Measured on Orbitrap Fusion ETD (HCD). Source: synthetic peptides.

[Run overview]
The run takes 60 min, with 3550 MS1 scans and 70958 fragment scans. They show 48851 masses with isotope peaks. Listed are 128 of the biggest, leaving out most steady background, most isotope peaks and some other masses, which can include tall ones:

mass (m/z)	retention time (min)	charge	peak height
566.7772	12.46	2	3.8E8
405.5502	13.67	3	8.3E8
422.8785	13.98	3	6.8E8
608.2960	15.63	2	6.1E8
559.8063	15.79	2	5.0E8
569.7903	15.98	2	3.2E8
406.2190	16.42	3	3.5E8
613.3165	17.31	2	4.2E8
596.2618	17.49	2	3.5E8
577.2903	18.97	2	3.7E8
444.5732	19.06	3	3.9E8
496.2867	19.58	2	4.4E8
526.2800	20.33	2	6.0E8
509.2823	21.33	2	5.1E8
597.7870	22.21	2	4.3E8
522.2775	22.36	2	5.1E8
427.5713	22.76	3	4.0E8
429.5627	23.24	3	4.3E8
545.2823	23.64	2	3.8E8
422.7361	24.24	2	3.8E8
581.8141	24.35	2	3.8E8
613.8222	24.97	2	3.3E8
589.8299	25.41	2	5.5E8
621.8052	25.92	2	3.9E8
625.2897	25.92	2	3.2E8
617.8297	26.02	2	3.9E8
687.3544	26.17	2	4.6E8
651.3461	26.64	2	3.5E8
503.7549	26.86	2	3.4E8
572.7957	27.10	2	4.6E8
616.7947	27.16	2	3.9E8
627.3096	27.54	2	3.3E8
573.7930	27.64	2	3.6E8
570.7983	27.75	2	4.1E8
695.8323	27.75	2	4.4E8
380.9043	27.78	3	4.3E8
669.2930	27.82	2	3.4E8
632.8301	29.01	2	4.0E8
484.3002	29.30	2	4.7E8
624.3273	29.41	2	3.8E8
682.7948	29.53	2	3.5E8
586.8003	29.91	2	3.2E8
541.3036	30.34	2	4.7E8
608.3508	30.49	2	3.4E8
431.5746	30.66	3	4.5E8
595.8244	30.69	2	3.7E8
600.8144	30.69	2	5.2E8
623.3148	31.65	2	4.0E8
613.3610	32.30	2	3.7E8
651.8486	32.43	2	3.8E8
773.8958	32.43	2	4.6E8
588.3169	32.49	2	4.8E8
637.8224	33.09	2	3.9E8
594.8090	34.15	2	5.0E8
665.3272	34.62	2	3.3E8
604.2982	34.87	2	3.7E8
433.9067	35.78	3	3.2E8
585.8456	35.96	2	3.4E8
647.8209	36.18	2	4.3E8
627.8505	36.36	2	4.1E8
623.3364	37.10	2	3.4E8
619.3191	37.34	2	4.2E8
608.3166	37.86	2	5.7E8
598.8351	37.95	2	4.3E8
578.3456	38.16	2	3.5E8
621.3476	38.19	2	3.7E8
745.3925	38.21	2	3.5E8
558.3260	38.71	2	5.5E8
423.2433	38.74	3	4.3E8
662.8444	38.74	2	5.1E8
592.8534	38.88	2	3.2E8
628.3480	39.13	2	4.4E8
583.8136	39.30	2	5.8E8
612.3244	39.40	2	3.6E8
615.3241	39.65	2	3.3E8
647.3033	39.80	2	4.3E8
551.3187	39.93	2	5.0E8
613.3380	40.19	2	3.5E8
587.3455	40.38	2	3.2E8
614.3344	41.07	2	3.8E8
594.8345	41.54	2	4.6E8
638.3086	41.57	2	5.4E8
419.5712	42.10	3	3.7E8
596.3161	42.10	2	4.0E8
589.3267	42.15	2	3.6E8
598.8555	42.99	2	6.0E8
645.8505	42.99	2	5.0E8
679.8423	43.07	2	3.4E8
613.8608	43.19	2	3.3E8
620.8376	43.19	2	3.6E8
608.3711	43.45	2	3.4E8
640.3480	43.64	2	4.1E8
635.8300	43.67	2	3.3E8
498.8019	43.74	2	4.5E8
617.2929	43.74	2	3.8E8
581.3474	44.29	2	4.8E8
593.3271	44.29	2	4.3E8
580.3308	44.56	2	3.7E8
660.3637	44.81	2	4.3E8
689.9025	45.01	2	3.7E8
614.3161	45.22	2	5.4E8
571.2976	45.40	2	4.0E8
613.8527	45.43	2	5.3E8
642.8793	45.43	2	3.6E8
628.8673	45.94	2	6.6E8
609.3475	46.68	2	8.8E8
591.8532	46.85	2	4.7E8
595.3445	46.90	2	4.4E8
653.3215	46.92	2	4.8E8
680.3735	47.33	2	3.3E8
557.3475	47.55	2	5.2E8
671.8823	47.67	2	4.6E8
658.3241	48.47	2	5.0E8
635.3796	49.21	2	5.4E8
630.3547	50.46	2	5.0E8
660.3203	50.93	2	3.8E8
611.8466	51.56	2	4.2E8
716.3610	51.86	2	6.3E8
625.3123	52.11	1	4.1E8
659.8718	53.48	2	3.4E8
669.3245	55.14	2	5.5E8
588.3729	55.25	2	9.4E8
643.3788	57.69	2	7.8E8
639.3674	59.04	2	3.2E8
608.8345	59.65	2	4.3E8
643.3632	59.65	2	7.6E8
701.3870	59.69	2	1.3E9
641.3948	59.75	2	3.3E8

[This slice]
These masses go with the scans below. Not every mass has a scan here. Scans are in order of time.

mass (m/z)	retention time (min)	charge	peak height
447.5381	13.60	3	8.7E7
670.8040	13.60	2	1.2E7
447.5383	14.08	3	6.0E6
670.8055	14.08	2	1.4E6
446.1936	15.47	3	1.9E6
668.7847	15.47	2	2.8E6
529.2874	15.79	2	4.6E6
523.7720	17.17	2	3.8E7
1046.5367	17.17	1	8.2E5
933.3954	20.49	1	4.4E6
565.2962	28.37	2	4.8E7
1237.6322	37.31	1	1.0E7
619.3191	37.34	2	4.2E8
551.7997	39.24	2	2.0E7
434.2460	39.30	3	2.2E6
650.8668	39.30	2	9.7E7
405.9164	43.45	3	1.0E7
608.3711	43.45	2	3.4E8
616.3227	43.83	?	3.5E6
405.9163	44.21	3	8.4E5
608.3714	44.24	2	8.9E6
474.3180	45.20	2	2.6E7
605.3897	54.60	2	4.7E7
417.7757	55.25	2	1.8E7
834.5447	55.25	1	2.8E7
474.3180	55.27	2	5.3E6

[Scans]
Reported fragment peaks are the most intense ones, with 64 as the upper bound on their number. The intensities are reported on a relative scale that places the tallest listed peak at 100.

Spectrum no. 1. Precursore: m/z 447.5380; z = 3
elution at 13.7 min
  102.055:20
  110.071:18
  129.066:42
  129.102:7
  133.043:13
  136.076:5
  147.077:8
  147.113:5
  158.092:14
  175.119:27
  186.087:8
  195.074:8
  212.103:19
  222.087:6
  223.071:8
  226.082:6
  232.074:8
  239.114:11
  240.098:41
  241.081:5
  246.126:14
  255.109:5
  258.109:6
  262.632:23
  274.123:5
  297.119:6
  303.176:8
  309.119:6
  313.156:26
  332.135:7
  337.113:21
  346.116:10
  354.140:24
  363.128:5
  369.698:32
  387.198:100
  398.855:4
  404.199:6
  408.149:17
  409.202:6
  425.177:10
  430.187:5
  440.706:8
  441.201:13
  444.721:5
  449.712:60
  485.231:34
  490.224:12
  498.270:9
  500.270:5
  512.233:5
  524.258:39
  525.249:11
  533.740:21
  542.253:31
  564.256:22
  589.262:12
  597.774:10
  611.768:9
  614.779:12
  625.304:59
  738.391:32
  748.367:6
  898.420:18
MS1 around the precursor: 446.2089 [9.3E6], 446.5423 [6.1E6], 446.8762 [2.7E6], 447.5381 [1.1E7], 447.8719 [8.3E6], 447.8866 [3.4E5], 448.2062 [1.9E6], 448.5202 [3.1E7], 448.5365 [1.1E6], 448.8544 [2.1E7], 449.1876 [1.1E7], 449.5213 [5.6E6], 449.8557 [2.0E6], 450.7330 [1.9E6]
Sequences that fit:
1. EQNAC[+57.0215]LTHPDR (firm)
Annotated peaks: y3 at 387.198 | y7^2+ at 449.712 | y5 at 625.304 | b2-18 at 240.098 | y4 at 524.258 | y8^2+ at 485.231 | y6 at 738.391 | y6^2+ at 369.698 | y9^2+ at 542.253 | y1 at 175.119 | y5^2+ at 313.156 | b3-18 at 354.140 | y4^2+ at 262.632 | y9-17^2+ at 533.740 | a1 at 102.055 | immonium H at 110.071 | y7 at 898.420 | y1-17 at 158.092 | C[+57.0215]L-28 internal at 246.126 | immonium C(cam) at 133.043 | y7-17^2+ at 441.201 | TH internal at 239.114 | b4-18 at 425.177 | y10-17^2+ at 597.774 | NAC[+57.0215] internal at 346.116 | AC[+57.0215] internal at 232.074 | NA internal at 186.087 | y7-18^2+ at 440.706 | b2 at 258.109 | C[+57.0215]L internal at 274.123 | b2-17 at 241.081 | C[+57.0215]LTH internal at 512.233

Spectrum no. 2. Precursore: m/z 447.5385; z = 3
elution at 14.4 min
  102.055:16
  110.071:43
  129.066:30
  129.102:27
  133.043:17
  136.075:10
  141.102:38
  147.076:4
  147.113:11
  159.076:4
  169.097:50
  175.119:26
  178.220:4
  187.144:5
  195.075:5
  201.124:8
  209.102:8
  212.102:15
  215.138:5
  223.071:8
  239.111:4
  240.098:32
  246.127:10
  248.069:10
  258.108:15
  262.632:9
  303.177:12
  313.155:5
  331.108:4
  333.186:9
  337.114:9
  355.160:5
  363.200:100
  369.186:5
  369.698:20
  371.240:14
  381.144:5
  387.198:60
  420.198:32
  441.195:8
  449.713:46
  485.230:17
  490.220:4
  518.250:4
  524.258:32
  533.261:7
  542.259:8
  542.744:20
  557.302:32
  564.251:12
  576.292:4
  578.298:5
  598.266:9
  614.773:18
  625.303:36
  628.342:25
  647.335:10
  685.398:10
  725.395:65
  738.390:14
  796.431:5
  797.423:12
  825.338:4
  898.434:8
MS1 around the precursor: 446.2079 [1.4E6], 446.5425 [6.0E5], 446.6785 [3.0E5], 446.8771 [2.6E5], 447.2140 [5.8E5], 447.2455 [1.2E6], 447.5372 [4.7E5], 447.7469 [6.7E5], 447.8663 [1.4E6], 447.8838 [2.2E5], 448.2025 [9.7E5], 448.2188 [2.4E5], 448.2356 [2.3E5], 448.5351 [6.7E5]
Same precursor as scan 1. The peaks in common include that scan's y4^2+, y5, y5^2+, y6, y6^2+, y7^2+, y8^2+ and y9^2+.
Sequences that fit:
1. EQNAC[+57.0215]LTHPDR (firm)
Annotated peaks: y3 at 387.198 | y7^2+ at 449.713 | immonium H at 110.071 | y5 at 625.303 | y4 at 524.258 | b2-18 at 240.098 | y1 at 175.119 | y6^2+ at 369.698 | y8^2+ at 485.230 | immonium C(cam) at 133.043 | a1 at 102.055 | b2 at 258.108 | y6 at 738.390 | y4^2+ at 262.632 | y9^2+ at 542.259 | y7-17^2+ at 441.195 | y5^2+ at 313.155 | y3-18 at 369.186

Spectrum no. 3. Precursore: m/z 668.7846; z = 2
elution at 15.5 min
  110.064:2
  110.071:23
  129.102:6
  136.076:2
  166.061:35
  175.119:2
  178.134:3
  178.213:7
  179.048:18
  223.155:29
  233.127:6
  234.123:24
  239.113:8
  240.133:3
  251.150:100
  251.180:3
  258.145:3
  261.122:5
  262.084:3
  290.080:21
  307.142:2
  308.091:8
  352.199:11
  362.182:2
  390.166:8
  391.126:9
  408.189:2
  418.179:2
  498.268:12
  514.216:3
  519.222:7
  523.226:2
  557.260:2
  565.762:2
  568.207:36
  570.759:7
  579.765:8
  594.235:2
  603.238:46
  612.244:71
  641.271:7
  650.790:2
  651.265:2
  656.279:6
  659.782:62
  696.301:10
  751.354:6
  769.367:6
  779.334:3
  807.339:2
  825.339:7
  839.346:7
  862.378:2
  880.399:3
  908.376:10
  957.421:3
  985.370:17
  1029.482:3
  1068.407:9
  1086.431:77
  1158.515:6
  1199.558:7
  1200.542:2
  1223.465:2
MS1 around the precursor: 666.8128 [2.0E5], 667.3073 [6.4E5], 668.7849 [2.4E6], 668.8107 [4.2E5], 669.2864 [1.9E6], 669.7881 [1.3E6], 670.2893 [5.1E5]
Sequences that fit:
1. IHTC[+57.0215]EKPYEC[+57.0215] (firm)
Annotated peaks: b2 at 251.150 | y8 at 1086.431 | y9^2+ at 612.244 | prec-18^2+ at 659.782 | y9-18^2+ at 603.238 | y4 at 568.207 | a2 at 223.155 | immonium H at 110.071 | y2-18 at 290.080 | y1 at 179.048 | y7 at 985.370 | b3 at 352.199 | y5 at 696.301 | TC[+57.0215]E internal at 391.126 | y8-18 at 1068.407 | PYE internal at 390.166 | y2 at 308.091 | HT internal at 239.113 | b9^2+ at 579.765 | b5 at 641.271 | TC[+57.0215]EK internal at 519.222 | b9-18^2+ at 570.759 | y6 at 825.339 | b6 at 769.367 | b6-18 at 751.354 | b9 at 1158.515 | PY-28 internal at 233.127 | PY internal at 261.122 | EK internal at 258.145 | EK-18 internal at 240.133 | b8 at 1029.482 | TC[+57.0215] internal at 262.084 | y6-18 at 807.339 | y9 at 1223.465 | C[+57.0215]EK internal at 418.179 | immonium Y at 136.076

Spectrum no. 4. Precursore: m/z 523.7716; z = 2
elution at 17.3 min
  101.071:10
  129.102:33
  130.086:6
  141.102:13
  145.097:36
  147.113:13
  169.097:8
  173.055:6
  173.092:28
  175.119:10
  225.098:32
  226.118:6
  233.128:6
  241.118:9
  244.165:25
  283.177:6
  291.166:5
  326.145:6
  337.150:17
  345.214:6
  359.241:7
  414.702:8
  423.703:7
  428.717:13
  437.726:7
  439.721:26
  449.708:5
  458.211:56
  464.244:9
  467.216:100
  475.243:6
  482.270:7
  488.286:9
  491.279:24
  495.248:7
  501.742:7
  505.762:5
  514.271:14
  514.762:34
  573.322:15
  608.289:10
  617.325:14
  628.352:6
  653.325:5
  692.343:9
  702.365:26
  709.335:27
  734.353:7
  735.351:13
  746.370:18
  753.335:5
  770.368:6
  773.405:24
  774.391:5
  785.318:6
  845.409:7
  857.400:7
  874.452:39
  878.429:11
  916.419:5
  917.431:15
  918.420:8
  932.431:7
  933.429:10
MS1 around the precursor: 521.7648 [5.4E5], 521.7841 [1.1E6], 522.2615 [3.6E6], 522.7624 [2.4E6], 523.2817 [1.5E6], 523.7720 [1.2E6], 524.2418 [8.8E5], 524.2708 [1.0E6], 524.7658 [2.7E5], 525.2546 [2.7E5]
Sequences that fit:
1. TATAEVETPK (firm)
Annotated peaks: y8 at 874.452 | a2 at 145.097 | prec-18^2+ at 514.762 | y1-18 at 129.102 | b2 at 173.092 | y6 at 702.365 | y2 at 244.165 | y7 at 773.405 | y5 at 573.322 | y1 at 147.113 | y9-18^2+ at 464.244 | y8^2+ at 437.726 | y3 at 345.214 | y1-17 at 130.086

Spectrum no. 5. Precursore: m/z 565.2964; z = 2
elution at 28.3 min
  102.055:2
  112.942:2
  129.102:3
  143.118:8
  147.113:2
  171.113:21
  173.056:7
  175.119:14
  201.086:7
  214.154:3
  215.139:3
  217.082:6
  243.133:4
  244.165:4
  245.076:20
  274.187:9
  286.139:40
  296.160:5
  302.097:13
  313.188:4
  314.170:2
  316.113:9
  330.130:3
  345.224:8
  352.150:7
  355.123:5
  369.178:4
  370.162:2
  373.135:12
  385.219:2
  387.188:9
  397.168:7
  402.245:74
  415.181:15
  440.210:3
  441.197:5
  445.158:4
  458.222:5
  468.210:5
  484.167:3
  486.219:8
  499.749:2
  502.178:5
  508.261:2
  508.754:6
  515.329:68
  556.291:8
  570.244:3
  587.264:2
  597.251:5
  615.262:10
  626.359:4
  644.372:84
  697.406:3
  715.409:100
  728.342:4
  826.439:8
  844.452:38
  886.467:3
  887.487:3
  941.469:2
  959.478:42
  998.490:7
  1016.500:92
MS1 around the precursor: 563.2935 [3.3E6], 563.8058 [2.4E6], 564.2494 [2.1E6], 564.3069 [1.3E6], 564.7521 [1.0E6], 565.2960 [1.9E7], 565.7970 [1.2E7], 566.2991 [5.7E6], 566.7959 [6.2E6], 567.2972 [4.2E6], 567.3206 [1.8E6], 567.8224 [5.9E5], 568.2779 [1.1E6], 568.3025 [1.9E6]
Sequences that fit:
1. LGDEAELGAVR (firm)
Annotated peaks: y7 at 715.409 | y10 at 1016.500 | y6 at 644.372 | y4 at 402.245 | y5 at 515.329 | y9 at 959.478 | b3 at 286.139 | y8 at 844.452 | b2 at 171.113 | DE internal at 245.076 | b4 at 415.181 | y1 at 175.119 | GDE internal at 302.097 | GDEA internal at 373.135 | b6 at 615.262 | DEA internal at 316.113 | a4 at 387.188 | y2 at 274.187 | y3 at 345.224 | b5 at 486.219 | prec-18^2+ at 556.291 | y8-18 at 826.439 | a2 at 143.118 | GD internal at 173.056 | EA internal at 201.086 | b4-18 at 397.168 | y10-18 at 998.490 | y10^2+ at 508.754 | DE-28 internal at 217.082 | b5-18 at 468.210 | a5 at 458.222 | b6-18 at 597.251 | AEL-18 internal at 296.160 | y6-18 at 626.359 | DEAE internal at 445.158 | EL internal at 243.133 | b7 at 728.342 | EL-28 internal at 215.139 | EAE internal at 330.130 | a6 at 587.264 | AEL internal at 314.170 | y9-18 at 941.469 | y4-17 at 385.219 | immonium E at 102.055 | y10-18^2+ at 499.749

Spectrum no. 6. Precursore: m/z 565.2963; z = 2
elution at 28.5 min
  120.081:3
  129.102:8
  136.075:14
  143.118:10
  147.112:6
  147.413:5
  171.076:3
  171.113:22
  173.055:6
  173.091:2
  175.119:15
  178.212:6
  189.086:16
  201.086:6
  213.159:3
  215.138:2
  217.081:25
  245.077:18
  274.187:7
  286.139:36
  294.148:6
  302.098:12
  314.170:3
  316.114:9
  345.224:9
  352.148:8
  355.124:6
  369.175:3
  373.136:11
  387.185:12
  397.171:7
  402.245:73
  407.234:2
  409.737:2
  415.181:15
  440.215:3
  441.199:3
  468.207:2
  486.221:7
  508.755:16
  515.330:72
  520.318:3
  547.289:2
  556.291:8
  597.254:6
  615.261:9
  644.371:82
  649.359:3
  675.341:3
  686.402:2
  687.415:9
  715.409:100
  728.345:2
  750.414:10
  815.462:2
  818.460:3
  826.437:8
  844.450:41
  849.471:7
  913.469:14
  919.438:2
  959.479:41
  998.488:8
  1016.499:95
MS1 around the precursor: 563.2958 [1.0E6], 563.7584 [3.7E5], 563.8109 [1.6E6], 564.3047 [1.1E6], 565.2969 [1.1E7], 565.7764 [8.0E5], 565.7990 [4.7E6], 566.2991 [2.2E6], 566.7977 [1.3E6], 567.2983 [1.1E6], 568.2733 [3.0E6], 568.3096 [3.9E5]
Same precursor as scan 5 and at about the same time. The peaks in common include that scan's y4, y5, y6, y7, y8, y9, y10 and y10^2+.
Sequences that fit:
1. LGDEAELGAVR (firm)
Annotated peaks: y7 at 715.409 | y10 at 1016.499 | y6 at 644.371 | y4 at 402.245 | y5 at 515.330 | y9 at 959.479 | y8 at 844.450 | b3 at 286.139 | DE-28 internal at 217.081 | b2 at 171.113 | DE internal at 245.077 | y10^2+ at 508.755 | b4 at 415.181 | y1 at 175.119 | a4 at 387.185 | GDE internal at 302.098 | GDEA internal at 373.136 | a2 at 143.118 | DEA internal at 316.114 | y3 at 345.224 | b6 at 615.261 | y10-18 at 998.488 | prec-18^2+ at 556.291 | y8-18 at 826.437 | y2 at 274.187 | b5 at 486.221 | b4-18 at 397.171 | EA internal at 201.086 | b6-18 at 597.254 | GD internal at 173.055 | AEL internal at 314.170 | b5-18 at 468.207 | EA-28 internal at 173.091 | b7 at 728.345

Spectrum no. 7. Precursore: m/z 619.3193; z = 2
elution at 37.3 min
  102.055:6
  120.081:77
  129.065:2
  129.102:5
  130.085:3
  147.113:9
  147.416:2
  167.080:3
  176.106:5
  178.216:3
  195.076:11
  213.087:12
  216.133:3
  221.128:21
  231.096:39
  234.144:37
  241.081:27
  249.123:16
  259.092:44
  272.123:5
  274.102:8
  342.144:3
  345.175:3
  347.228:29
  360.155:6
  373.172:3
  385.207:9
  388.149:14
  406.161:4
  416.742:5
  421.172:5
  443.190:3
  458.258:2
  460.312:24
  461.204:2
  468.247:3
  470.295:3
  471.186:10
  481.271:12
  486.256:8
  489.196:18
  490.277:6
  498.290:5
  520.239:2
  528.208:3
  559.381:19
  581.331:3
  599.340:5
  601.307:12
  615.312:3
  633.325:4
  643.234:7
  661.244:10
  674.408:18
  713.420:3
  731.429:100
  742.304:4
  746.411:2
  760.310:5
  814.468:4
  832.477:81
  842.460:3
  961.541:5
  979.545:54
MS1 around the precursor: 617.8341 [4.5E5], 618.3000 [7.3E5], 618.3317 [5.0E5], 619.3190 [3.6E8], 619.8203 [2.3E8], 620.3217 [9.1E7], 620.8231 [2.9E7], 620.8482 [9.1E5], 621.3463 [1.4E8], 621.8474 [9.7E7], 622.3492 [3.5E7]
Sequences that fit:
1. EEFTGDVLLSK (firm)
Annotated peaks: y7 at 731.429 | y8 at 832.477 | immonium F at 120.081 | y9 at 979.545 | b2 at 259.092 | a2 at 231.096 | y2 at 234.144 | y3 at 347.228 | b2-18 at 241.081 | y4 at 460.312 | FT-28 internal at 221.128 | y5 at 559.381 | b4-18 at 489.196 | y6 at 674.408 | FT internal at 249.123 | b3-18 at 388.149 | y9-18^2+ at 481.271 | b6-18 at 661.244 | y1 at 147.113 | GDVL internal at 385.207 | TGD internal at 274.102 | a1 at 102.055 | y9^2+ at 490.277 | y8^2+ at 416.742 | y1-18 at 129.102 | GDV internal at 272.123 | b7-18 at 760.310 | FTGD internal at 421.172 | y9-18 at 961.541 | y8-18 at 814.468 | b3 at 406.161 | y7-18 at 713.420 | y2-18 at 216.133 | TGDV internal at 373.172 | y1-17 at 130.085

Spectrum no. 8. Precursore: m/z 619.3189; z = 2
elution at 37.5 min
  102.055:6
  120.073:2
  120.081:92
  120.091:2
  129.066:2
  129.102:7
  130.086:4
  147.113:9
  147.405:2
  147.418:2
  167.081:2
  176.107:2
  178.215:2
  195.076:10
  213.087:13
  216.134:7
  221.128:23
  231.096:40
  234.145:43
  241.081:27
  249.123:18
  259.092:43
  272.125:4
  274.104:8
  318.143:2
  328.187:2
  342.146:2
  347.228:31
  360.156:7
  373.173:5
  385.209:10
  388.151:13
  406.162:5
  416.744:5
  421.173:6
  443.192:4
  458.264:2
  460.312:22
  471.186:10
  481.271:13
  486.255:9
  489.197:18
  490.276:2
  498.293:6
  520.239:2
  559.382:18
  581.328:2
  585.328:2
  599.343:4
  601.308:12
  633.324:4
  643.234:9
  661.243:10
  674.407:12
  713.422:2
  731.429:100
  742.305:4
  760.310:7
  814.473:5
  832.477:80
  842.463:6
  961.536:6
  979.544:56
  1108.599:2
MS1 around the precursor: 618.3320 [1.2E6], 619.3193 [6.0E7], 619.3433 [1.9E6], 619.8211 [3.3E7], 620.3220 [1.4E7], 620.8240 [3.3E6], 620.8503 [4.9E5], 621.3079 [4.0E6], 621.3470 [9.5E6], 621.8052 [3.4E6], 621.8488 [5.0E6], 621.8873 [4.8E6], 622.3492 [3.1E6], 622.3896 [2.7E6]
The same precursor as scan 7 and at about the same time. The peaks in common include that scan's y4, y5, y6, y7, y8, y8^2+, y9 and y9^2+.
Sequences that fit:
1. EEFTGDVLLSK (firm)
Annotated peaks: y7 at 731.429 | immonium F at 120.081 | y8 at 832.477 | y9 at 979.544 | y2 at 234.145 | b2 at 259.092 | a2 at 231.096 | y3 at 347.228 | b2-18 at 241.081 | FT-28 internal at 221.128 | y4 at 460.312 | b4-18 at 489.197 | y5 at 559.382 | FT internal at 249.123 | b3-18 at 388.151 | y9-18^2+ at 481.271 | y6 at 674.407 | b6-18 at 661.243 | GDVL internal at 385.209 | y1 at 147.113 | TGD internal at 274.104 | b7-18 at 760.310 | y2-18 at 216.134 | y1-18 at 129.102 | a1 at 102.055 | y9-18 at 961.536 | FTGD internal at 421.173 | y8^2+ at 416.744 | TGDV internal at 373.173 | b3 at 406.162 | y8-18 at 814.473 | GDV internal at 272.125 | y1-17 at 130.086 | y9^2+ at 490.276 | y7-18 at 713.422 | DVL internal at 328.187

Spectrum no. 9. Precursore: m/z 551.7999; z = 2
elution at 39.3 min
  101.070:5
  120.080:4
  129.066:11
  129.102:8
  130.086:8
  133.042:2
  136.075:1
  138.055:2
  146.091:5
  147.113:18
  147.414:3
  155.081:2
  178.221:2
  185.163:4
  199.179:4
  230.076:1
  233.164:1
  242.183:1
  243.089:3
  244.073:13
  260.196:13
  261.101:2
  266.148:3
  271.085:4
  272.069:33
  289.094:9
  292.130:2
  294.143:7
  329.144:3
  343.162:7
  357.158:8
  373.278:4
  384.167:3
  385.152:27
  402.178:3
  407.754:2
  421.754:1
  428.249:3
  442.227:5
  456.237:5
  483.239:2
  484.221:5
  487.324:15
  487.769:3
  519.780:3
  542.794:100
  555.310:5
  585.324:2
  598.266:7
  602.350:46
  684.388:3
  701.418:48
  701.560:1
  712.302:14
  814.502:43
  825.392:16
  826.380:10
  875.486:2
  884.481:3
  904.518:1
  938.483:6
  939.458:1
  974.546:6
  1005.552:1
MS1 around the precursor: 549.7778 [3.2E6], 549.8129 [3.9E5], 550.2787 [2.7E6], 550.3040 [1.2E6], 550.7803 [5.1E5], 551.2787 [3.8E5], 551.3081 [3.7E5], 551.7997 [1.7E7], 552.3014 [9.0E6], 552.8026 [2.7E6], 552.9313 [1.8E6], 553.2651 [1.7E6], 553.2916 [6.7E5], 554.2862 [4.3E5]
Sequences that fit:
1. QC[+57.0215]LVDNLLK (firm)
Annotated peaks: prec-18^2+ at 542.794 | y6 at 701.418 | y5 at 602.350 | y7 at 814.502 | b2-17 at 272.069 | b3-17 at 385.152 | y1 at 147.113 | b7-18 at 825.392 | y4 at 487.324 | b6-18 at 712.302 | y2 at 260.196 | b7-17 at 826.380 | b2 at 289.094 | y1-18 at 129.102 | y1-17 at 130.086 | DNL internal at 343.162 | b5-18 at 598.266 | DNLL internal at 456.237 | LVDN internal at 442.227 | b4-17 at 484.221 | a1 at 101.070 | b2-18 at 271.085 | y3 at 373.278 | VDN internal at 329.144 | b3-18 at 384.167 | y8^2+ at 487.769 | y6-17 at 684.388 | b3 at 402.178 | a2 at 261.101 | immonium C(cam) at 133.042 | y5-17 at 585.324 | b4-18 at 483.239 | y7^2+ at 407.754 | b8-17 at 939.458 | DN internal at 230.076 | y2-18 at 242.183

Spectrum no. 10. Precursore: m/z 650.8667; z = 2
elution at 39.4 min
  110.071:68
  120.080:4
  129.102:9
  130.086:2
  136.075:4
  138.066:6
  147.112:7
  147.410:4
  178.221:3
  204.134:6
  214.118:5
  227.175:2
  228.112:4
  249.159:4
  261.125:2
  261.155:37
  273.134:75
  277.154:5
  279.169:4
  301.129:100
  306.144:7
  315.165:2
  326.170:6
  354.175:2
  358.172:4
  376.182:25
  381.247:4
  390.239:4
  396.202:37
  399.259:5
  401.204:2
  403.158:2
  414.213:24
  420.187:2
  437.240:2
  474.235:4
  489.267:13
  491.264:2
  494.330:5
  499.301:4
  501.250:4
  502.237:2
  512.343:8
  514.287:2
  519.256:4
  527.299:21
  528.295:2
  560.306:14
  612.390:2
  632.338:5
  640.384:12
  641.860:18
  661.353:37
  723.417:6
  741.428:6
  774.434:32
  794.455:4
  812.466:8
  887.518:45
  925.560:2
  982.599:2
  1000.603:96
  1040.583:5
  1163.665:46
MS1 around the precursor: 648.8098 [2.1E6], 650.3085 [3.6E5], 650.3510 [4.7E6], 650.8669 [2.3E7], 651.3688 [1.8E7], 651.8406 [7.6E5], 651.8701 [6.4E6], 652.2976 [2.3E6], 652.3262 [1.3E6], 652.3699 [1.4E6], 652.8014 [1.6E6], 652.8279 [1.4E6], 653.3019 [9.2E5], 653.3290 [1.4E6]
Sequences that fit:
1. HYLLITAIDGGK (firm)
Annotated peaks: b2 at 301.129 | y10 at 1000.603 | a2 at 273.134 | immonium H at 110.071 | y11 at 1163.665 | y9 at 887.518 | b3-18 at 396.202 | y3 at 261.155 | y7 at 661.353 | y8 at 774.434 | y4 at 376.182 | b3 at 414.213 | b4 at 527.299 | prec-18^2+ at 641.860 | y6 at 560.306 | y5 at 489.267 | b5 at 640.384 | y1-18 at 129.102 | b7 at 812.466 | y1 at 147.112 | y2 at 204.134 | b6 at 741.428 | b6-18 at 723.417 | YL internal at 277.154 | LITA internal at 399.259 | b9 at 1040.583 | b7-18 at 794.455 | YL-28 internal at 249.159 | a4 at 499.301 | YLL internal at 390.239 | immonium Y at 136.075 | y4-18 at 358.172 | a5 at 612.390 | LL internal at 227.175 | TAID internal at 401.204 | b4 M+1 at 528.295 | y10-18 at 982.599 | y1-17 at 130.086

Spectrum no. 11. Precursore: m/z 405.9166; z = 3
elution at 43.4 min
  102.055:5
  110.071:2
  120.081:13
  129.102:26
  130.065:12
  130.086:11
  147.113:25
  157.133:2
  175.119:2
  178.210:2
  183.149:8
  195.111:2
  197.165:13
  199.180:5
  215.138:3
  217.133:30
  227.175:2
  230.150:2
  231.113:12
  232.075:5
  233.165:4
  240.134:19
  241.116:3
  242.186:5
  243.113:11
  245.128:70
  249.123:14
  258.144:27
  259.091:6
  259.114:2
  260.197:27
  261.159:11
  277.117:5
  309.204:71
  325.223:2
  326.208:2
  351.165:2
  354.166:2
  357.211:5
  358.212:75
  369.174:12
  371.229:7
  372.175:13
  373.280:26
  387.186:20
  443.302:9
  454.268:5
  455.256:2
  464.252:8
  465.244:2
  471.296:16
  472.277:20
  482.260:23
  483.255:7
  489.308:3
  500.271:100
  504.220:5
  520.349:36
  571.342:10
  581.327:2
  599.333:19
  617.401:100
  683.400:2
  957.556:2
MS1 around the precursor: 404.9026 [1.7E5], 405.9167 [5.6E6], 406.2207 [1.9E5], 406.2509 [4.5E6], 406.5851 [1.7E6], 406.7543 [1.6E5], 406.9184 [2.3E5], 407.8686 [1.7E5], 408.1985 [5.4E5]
Sequences that fit:
1. KEELVPFLLK (firm)
Annotated peaks: b4 at 500.271 | y5 at 617.401 | PFL internal at 358.212 | y5^2+ at 309.204 | PF internal at 245.128 | y4 at 520.349 | PF-28 internal at 217.133 | y2 at 260.197 | b2 at 258.144 | y1-18 at 129.102 | y3 at 373.280 | y1 at 147.113 | b4-18 at 482.260 | a4 at 472.277 | b3 at 387.186 | b2-18 at 240.134 | b5 at 599.333 | PFLL internal at 471.296 | EEL internal at 372.175 | immonium F at 120.081 | b3-18 at 369.174 | FL internal at 261.159 | y1-17 at 130.086 | a5 at 571.342 | b4-18 M+1 at 483.255 | EE internal at 259.091 | LL-28 internal at 199.180 | y2-18 at 242.186 | immonium E at 102.055 | FL-28 internal at 233.165 | b2-17 at 241.116 | EEL-18 internal at 354.166 | a2 at 230.150 | b5-18 at 581.327 | LL internal at 227.175

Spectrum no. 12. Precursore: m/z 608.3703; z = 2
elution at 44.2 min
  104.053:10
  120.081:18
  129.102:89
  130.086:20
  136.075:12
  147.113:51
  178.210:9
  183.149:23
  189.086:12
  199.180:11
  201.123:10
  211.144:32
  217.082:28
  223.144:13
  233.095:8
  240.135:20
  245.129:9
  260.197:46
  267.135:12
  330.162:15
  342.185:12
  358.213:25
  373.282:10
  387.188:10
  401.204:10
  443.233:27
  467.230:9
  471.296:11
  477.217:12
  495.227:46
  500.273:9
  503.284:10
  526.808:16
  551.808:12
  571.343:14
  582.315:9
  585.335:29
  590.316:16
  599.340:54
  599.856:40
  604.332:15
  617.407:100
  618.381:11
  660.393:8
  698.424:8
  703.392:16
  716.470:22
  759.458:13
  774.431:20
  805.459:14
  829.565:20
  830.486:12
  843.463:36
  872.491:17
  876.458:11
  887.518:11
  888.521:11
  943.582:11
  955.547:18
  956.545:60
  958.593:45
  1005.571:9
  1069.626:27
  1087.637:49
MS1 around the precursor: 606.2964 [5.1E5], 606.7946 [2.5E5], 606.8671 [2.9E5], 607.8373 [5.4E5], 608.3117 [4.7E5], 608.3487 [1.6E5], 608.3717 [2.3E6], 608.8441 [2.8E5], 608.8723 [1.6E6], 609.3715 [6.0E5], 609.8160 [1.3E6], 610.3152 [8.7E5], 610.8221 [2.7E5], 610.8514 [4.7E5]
The same neutral mass as scan 11, in a different charge state. The peaks in common include that scan's b3, b4, b5, y1, y2, y3 and y5.
Sequences that fit:
1. KEELVPFLLK (firm)
Annotated peaks: y5 at 617.407 | y1-18 at 129.102 | b8 at 956.545 | b5 at 599.340 | y1 at 147.113 | y9 at 1087.637 | y2 at 260.197 | y8 at 958.593 | prec-17^2+ at 599.856 | b7 at 843.463 | b9 at 1069.626 | PFL internal at 358.213 | y6 at 716.470 | b2-18 at 240.135 | y1-17 at 130.086 | y7 at 829.565 | immonium F at 120.081 | b9-17^2+ at 526.808 | a5 at 571.343 | y8-17^2+ at 471.296 | y3 at 373.282 | b3 at 387.188 | b5-17 at 582.315 | b4 at 500.273 | PF internal at 245.129

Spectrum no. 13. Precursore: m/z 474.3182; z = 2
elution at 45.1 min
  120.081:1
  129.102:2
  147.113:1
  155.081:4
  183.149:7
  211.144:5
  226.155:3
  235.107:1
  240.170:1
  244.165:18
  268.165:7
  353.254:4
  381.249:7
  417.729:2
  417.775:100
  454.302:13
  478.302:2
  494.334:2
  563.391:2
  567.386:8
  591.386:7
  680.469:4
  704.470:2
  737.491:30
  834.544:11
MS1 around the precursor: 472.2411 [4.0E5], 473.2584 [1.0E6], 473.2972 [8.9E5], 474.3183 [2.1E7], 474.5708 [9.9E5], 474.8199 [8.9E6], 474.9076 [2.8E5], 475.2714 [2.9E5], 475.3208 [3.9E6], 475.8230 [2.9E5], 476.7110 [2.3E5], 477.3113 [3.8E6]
Sequences that fit:
1. LPGILPLPK (firm)
Annotated peaks: y8^2+ at 417.775 | y7 at 737.491 | y2 at 244.165 | y4 at 454.302 | y8 at 834.544 | y5 at 567.386 | a2 at 183.149 | b4 at 381.249 | b3 at 268.165 | b6 at 591.386 | b2 at 211.144 | y6 at 680.469 | a4 at 353.254 | PG internal at 155.081 | y2-18 at 226.155 | PGILP internal at 478.302 | y1-18 at 129.102 | a6 at 563.391 | b5 at 494.334 | b7 at 704.470 | y1 at 147.113 | a3 at 240.170

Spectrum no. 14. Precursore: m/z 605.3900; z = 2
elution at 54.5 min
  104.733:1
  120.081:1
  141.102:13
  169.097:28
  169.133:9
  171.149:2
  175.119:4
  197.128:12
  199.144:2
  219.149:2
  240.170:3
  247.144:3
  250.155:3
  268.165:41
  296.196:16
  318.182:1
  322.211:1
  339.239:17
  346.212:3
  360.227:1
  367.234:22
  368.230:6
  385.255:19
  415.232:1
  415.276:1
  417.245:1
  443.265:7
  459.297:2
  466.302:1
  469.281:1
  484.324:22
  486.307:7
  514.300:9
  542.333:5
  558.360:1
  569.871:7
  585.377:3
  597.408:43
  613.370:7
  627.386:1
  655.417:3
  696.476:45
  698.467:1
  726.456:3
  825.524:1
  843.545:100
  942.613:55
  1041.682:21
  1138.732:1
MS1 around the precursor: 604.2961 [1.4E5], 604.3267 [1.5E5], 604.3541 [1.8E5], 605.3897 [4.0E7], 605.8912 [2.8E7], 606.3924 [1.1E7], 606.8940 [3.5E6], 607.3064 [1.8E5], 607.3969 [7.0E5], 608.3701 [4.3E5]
Sequences that fit:
1. APVVFVLVPLR (firm)
Annotated peaks: y7 at 843.545 | y8 at 942.613 | y6 at 696.476 | y5 at 597.408 | b3 at 268.165 | b2 at 169.097 | y4 at 484.324 | b4 at 367.234 | y9 at 1041.682 | y3 at 385.255 | a4 at 339.239 | PVV internal at 296.196 | a2 at 141.102 | PV internal at 197.128 | b5 at 514.300 | PV-28 internal at 169.133 | b6 at 613.370 | PVVF internal at 443.265 | y10^2+ at 569.871 | a5 at 486.307 | y3-17 at 368.230 | PVVFV internal at 542.333 | y1 at 175.119 | b7 at 726.456 | VF internal at 247.144 | b3-18 at 250.155 | VVF internal at 346.212 | a3 at 240.170 | a6 at 585.377 | PVVFVL internal at 655.417 | VV-28 internal at 171.149 | VV internal at 199.144 | VF-28 internal at 219.149 | VFVL internal at 459.297 | FVL internal at 360.227 | immonium F at 120.081 | b8 at 825.524 | y10 at 1138.732 | a7 at 698.467

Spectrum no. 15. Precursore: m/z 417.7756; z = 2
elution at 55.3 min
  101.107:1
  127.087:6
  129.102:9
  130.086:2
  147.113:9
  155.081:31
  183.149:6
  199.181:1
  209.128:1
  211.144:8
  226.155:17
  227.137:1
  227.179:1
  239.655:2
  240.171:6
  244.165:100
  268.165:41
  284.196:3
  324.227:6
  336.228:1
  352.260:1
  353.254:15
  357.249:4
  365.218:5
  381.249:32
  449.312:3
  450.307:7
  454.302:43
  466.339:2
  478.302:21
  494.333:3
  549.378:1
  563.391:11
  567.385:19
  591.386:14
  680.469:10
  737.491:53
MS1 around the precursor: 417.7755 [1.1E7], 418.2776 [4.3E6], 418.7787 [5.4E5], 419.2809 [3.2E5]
Relative to scan 13, this peptide measures about 113.09 Da lighter. Recurring here: that scan's y1, y2, y4, y5, y6 and y7. Moved by the same mass: scan 13's b3 to 155.081 (b2 here), b4 to 268.165 (b3 here), b5 to 381.249 (b4 here), b6 to 478.302 (b5 here), b7 to 591.386 (b6 here).
Sequences that fit:
1. PGILPLPK (firm)
Annotated peaks: y2 at 244.165 | y7 at 737.491 | y4 at 454.302 | b3 at 268.165 | b4 at 381.249 | b2 at 155.081 | b5 at 478.302 | y5 at 567.385 | y2-18 at 226.155 | a4 at 353.254 | b6 at 591.386 | a6 at 563.391 | y6 at 680.469 | y1 at 147.113 | y1-18 at 129.102 | LP internal at 211.144 | a5 at 450.307 | a3 at 240.171 | a2 at 127.087 | ILP internal at 324.227 | LP-28 internal at 183.149 | y3 at 357.249 | y5^2+ at 284.196 | y1-17 at 130.086 | y2-17 at 227.137 | immonium K at 101.107 | IL-28 internal at 199.181 | IL internal at 227.179

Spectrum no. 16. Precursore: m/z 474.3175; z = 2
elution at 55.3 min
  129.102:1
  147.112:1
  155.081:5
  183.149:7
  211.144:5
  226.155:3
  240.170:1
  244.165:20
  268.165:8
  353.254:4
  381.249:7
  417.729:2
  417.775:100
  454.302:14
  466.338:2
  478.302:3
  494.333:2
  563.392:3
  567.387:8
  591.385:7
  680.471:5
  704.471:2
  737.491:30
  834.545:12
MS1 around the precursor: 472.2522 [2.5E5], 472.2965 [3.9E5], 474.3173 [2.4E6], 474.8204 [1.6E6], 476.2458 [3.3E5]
The same precursor as scan 13, but 10 min later. Shared peaks include that scan's y1, y2, y4, y5, y6, y7, y8 and y8^2+.
Sequences that fit:
1. LPGILPLPK (firm)
Annotated peaks: y8^2+ at 417.775 | y7 at 737.491 | y2 at 244.165 | y4 at 454.302 | y8 at 834.545 | y5 at 567.387 | b3 at 268.165 | b4 at 381.249 | a2 at 183.149 | b6 at 591.385 | b2 at 211.144 | y6 at 680.471 | PG internal at 155.081 | a4 at 353.254 | y2-18 at 226.155 | PGILP internal at 478.302 | a6 at 563.392 | b5 at 494.333 | b7 at 704.471 | a5 at 466.338 | y1-18 at 129.102 | y1 at 147.112 | a3 at 240.170

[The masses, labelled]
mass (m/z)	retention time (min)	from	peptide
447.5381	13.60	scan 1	EQNAC[+57.0215]LTHPDR
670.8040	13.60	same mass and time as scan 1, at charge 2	EQNAC[+57.0215]LTHPDR
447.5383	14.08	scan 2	EQNAC[+57.0215]LTHPDR
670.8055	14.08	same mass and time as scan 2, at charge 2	EQNAC[+57.0215]LTHPDR
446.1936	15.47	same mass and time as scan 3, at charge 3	IHTC[+57.0215]EKPYEC[+57.0215]
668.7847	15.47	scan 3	IHTC[+57.0215]EKPYEC[+57.0215]
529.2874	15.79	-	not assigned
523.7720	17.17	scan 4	TATAEVETPK
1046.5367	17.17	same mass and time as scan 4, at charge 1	TATAEVETPK
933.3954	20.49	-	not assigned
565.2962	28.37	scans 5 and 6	LGDEAELGAVR
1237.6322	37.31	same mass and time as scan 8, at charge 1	EEFTGDVLLSK
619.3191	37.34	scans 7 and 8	EEFTGDVLLSK
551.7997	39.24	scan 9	QC[+57.0215]LVDNLLK
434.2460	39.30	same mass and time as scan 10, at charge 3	HYLLITAIDGGK
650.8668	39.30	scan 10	HYLLITAIDGGK
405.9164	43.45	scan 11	KEELVPFLLK
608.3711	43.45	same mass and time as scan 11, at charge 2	KEELVPFLLK
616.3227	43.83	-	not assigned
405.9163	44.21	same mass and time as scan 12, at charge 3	KEELVPFLLK
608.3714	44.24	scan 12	KEELVPFLLK
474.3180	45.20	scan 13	LPGILPLPK
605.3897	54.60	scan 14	APVVFVLVPLR
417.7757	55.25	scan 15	PGILPLPK
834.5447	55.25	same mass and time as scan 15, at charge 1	PGILPLPK
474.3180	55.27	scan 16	LPGILPLPK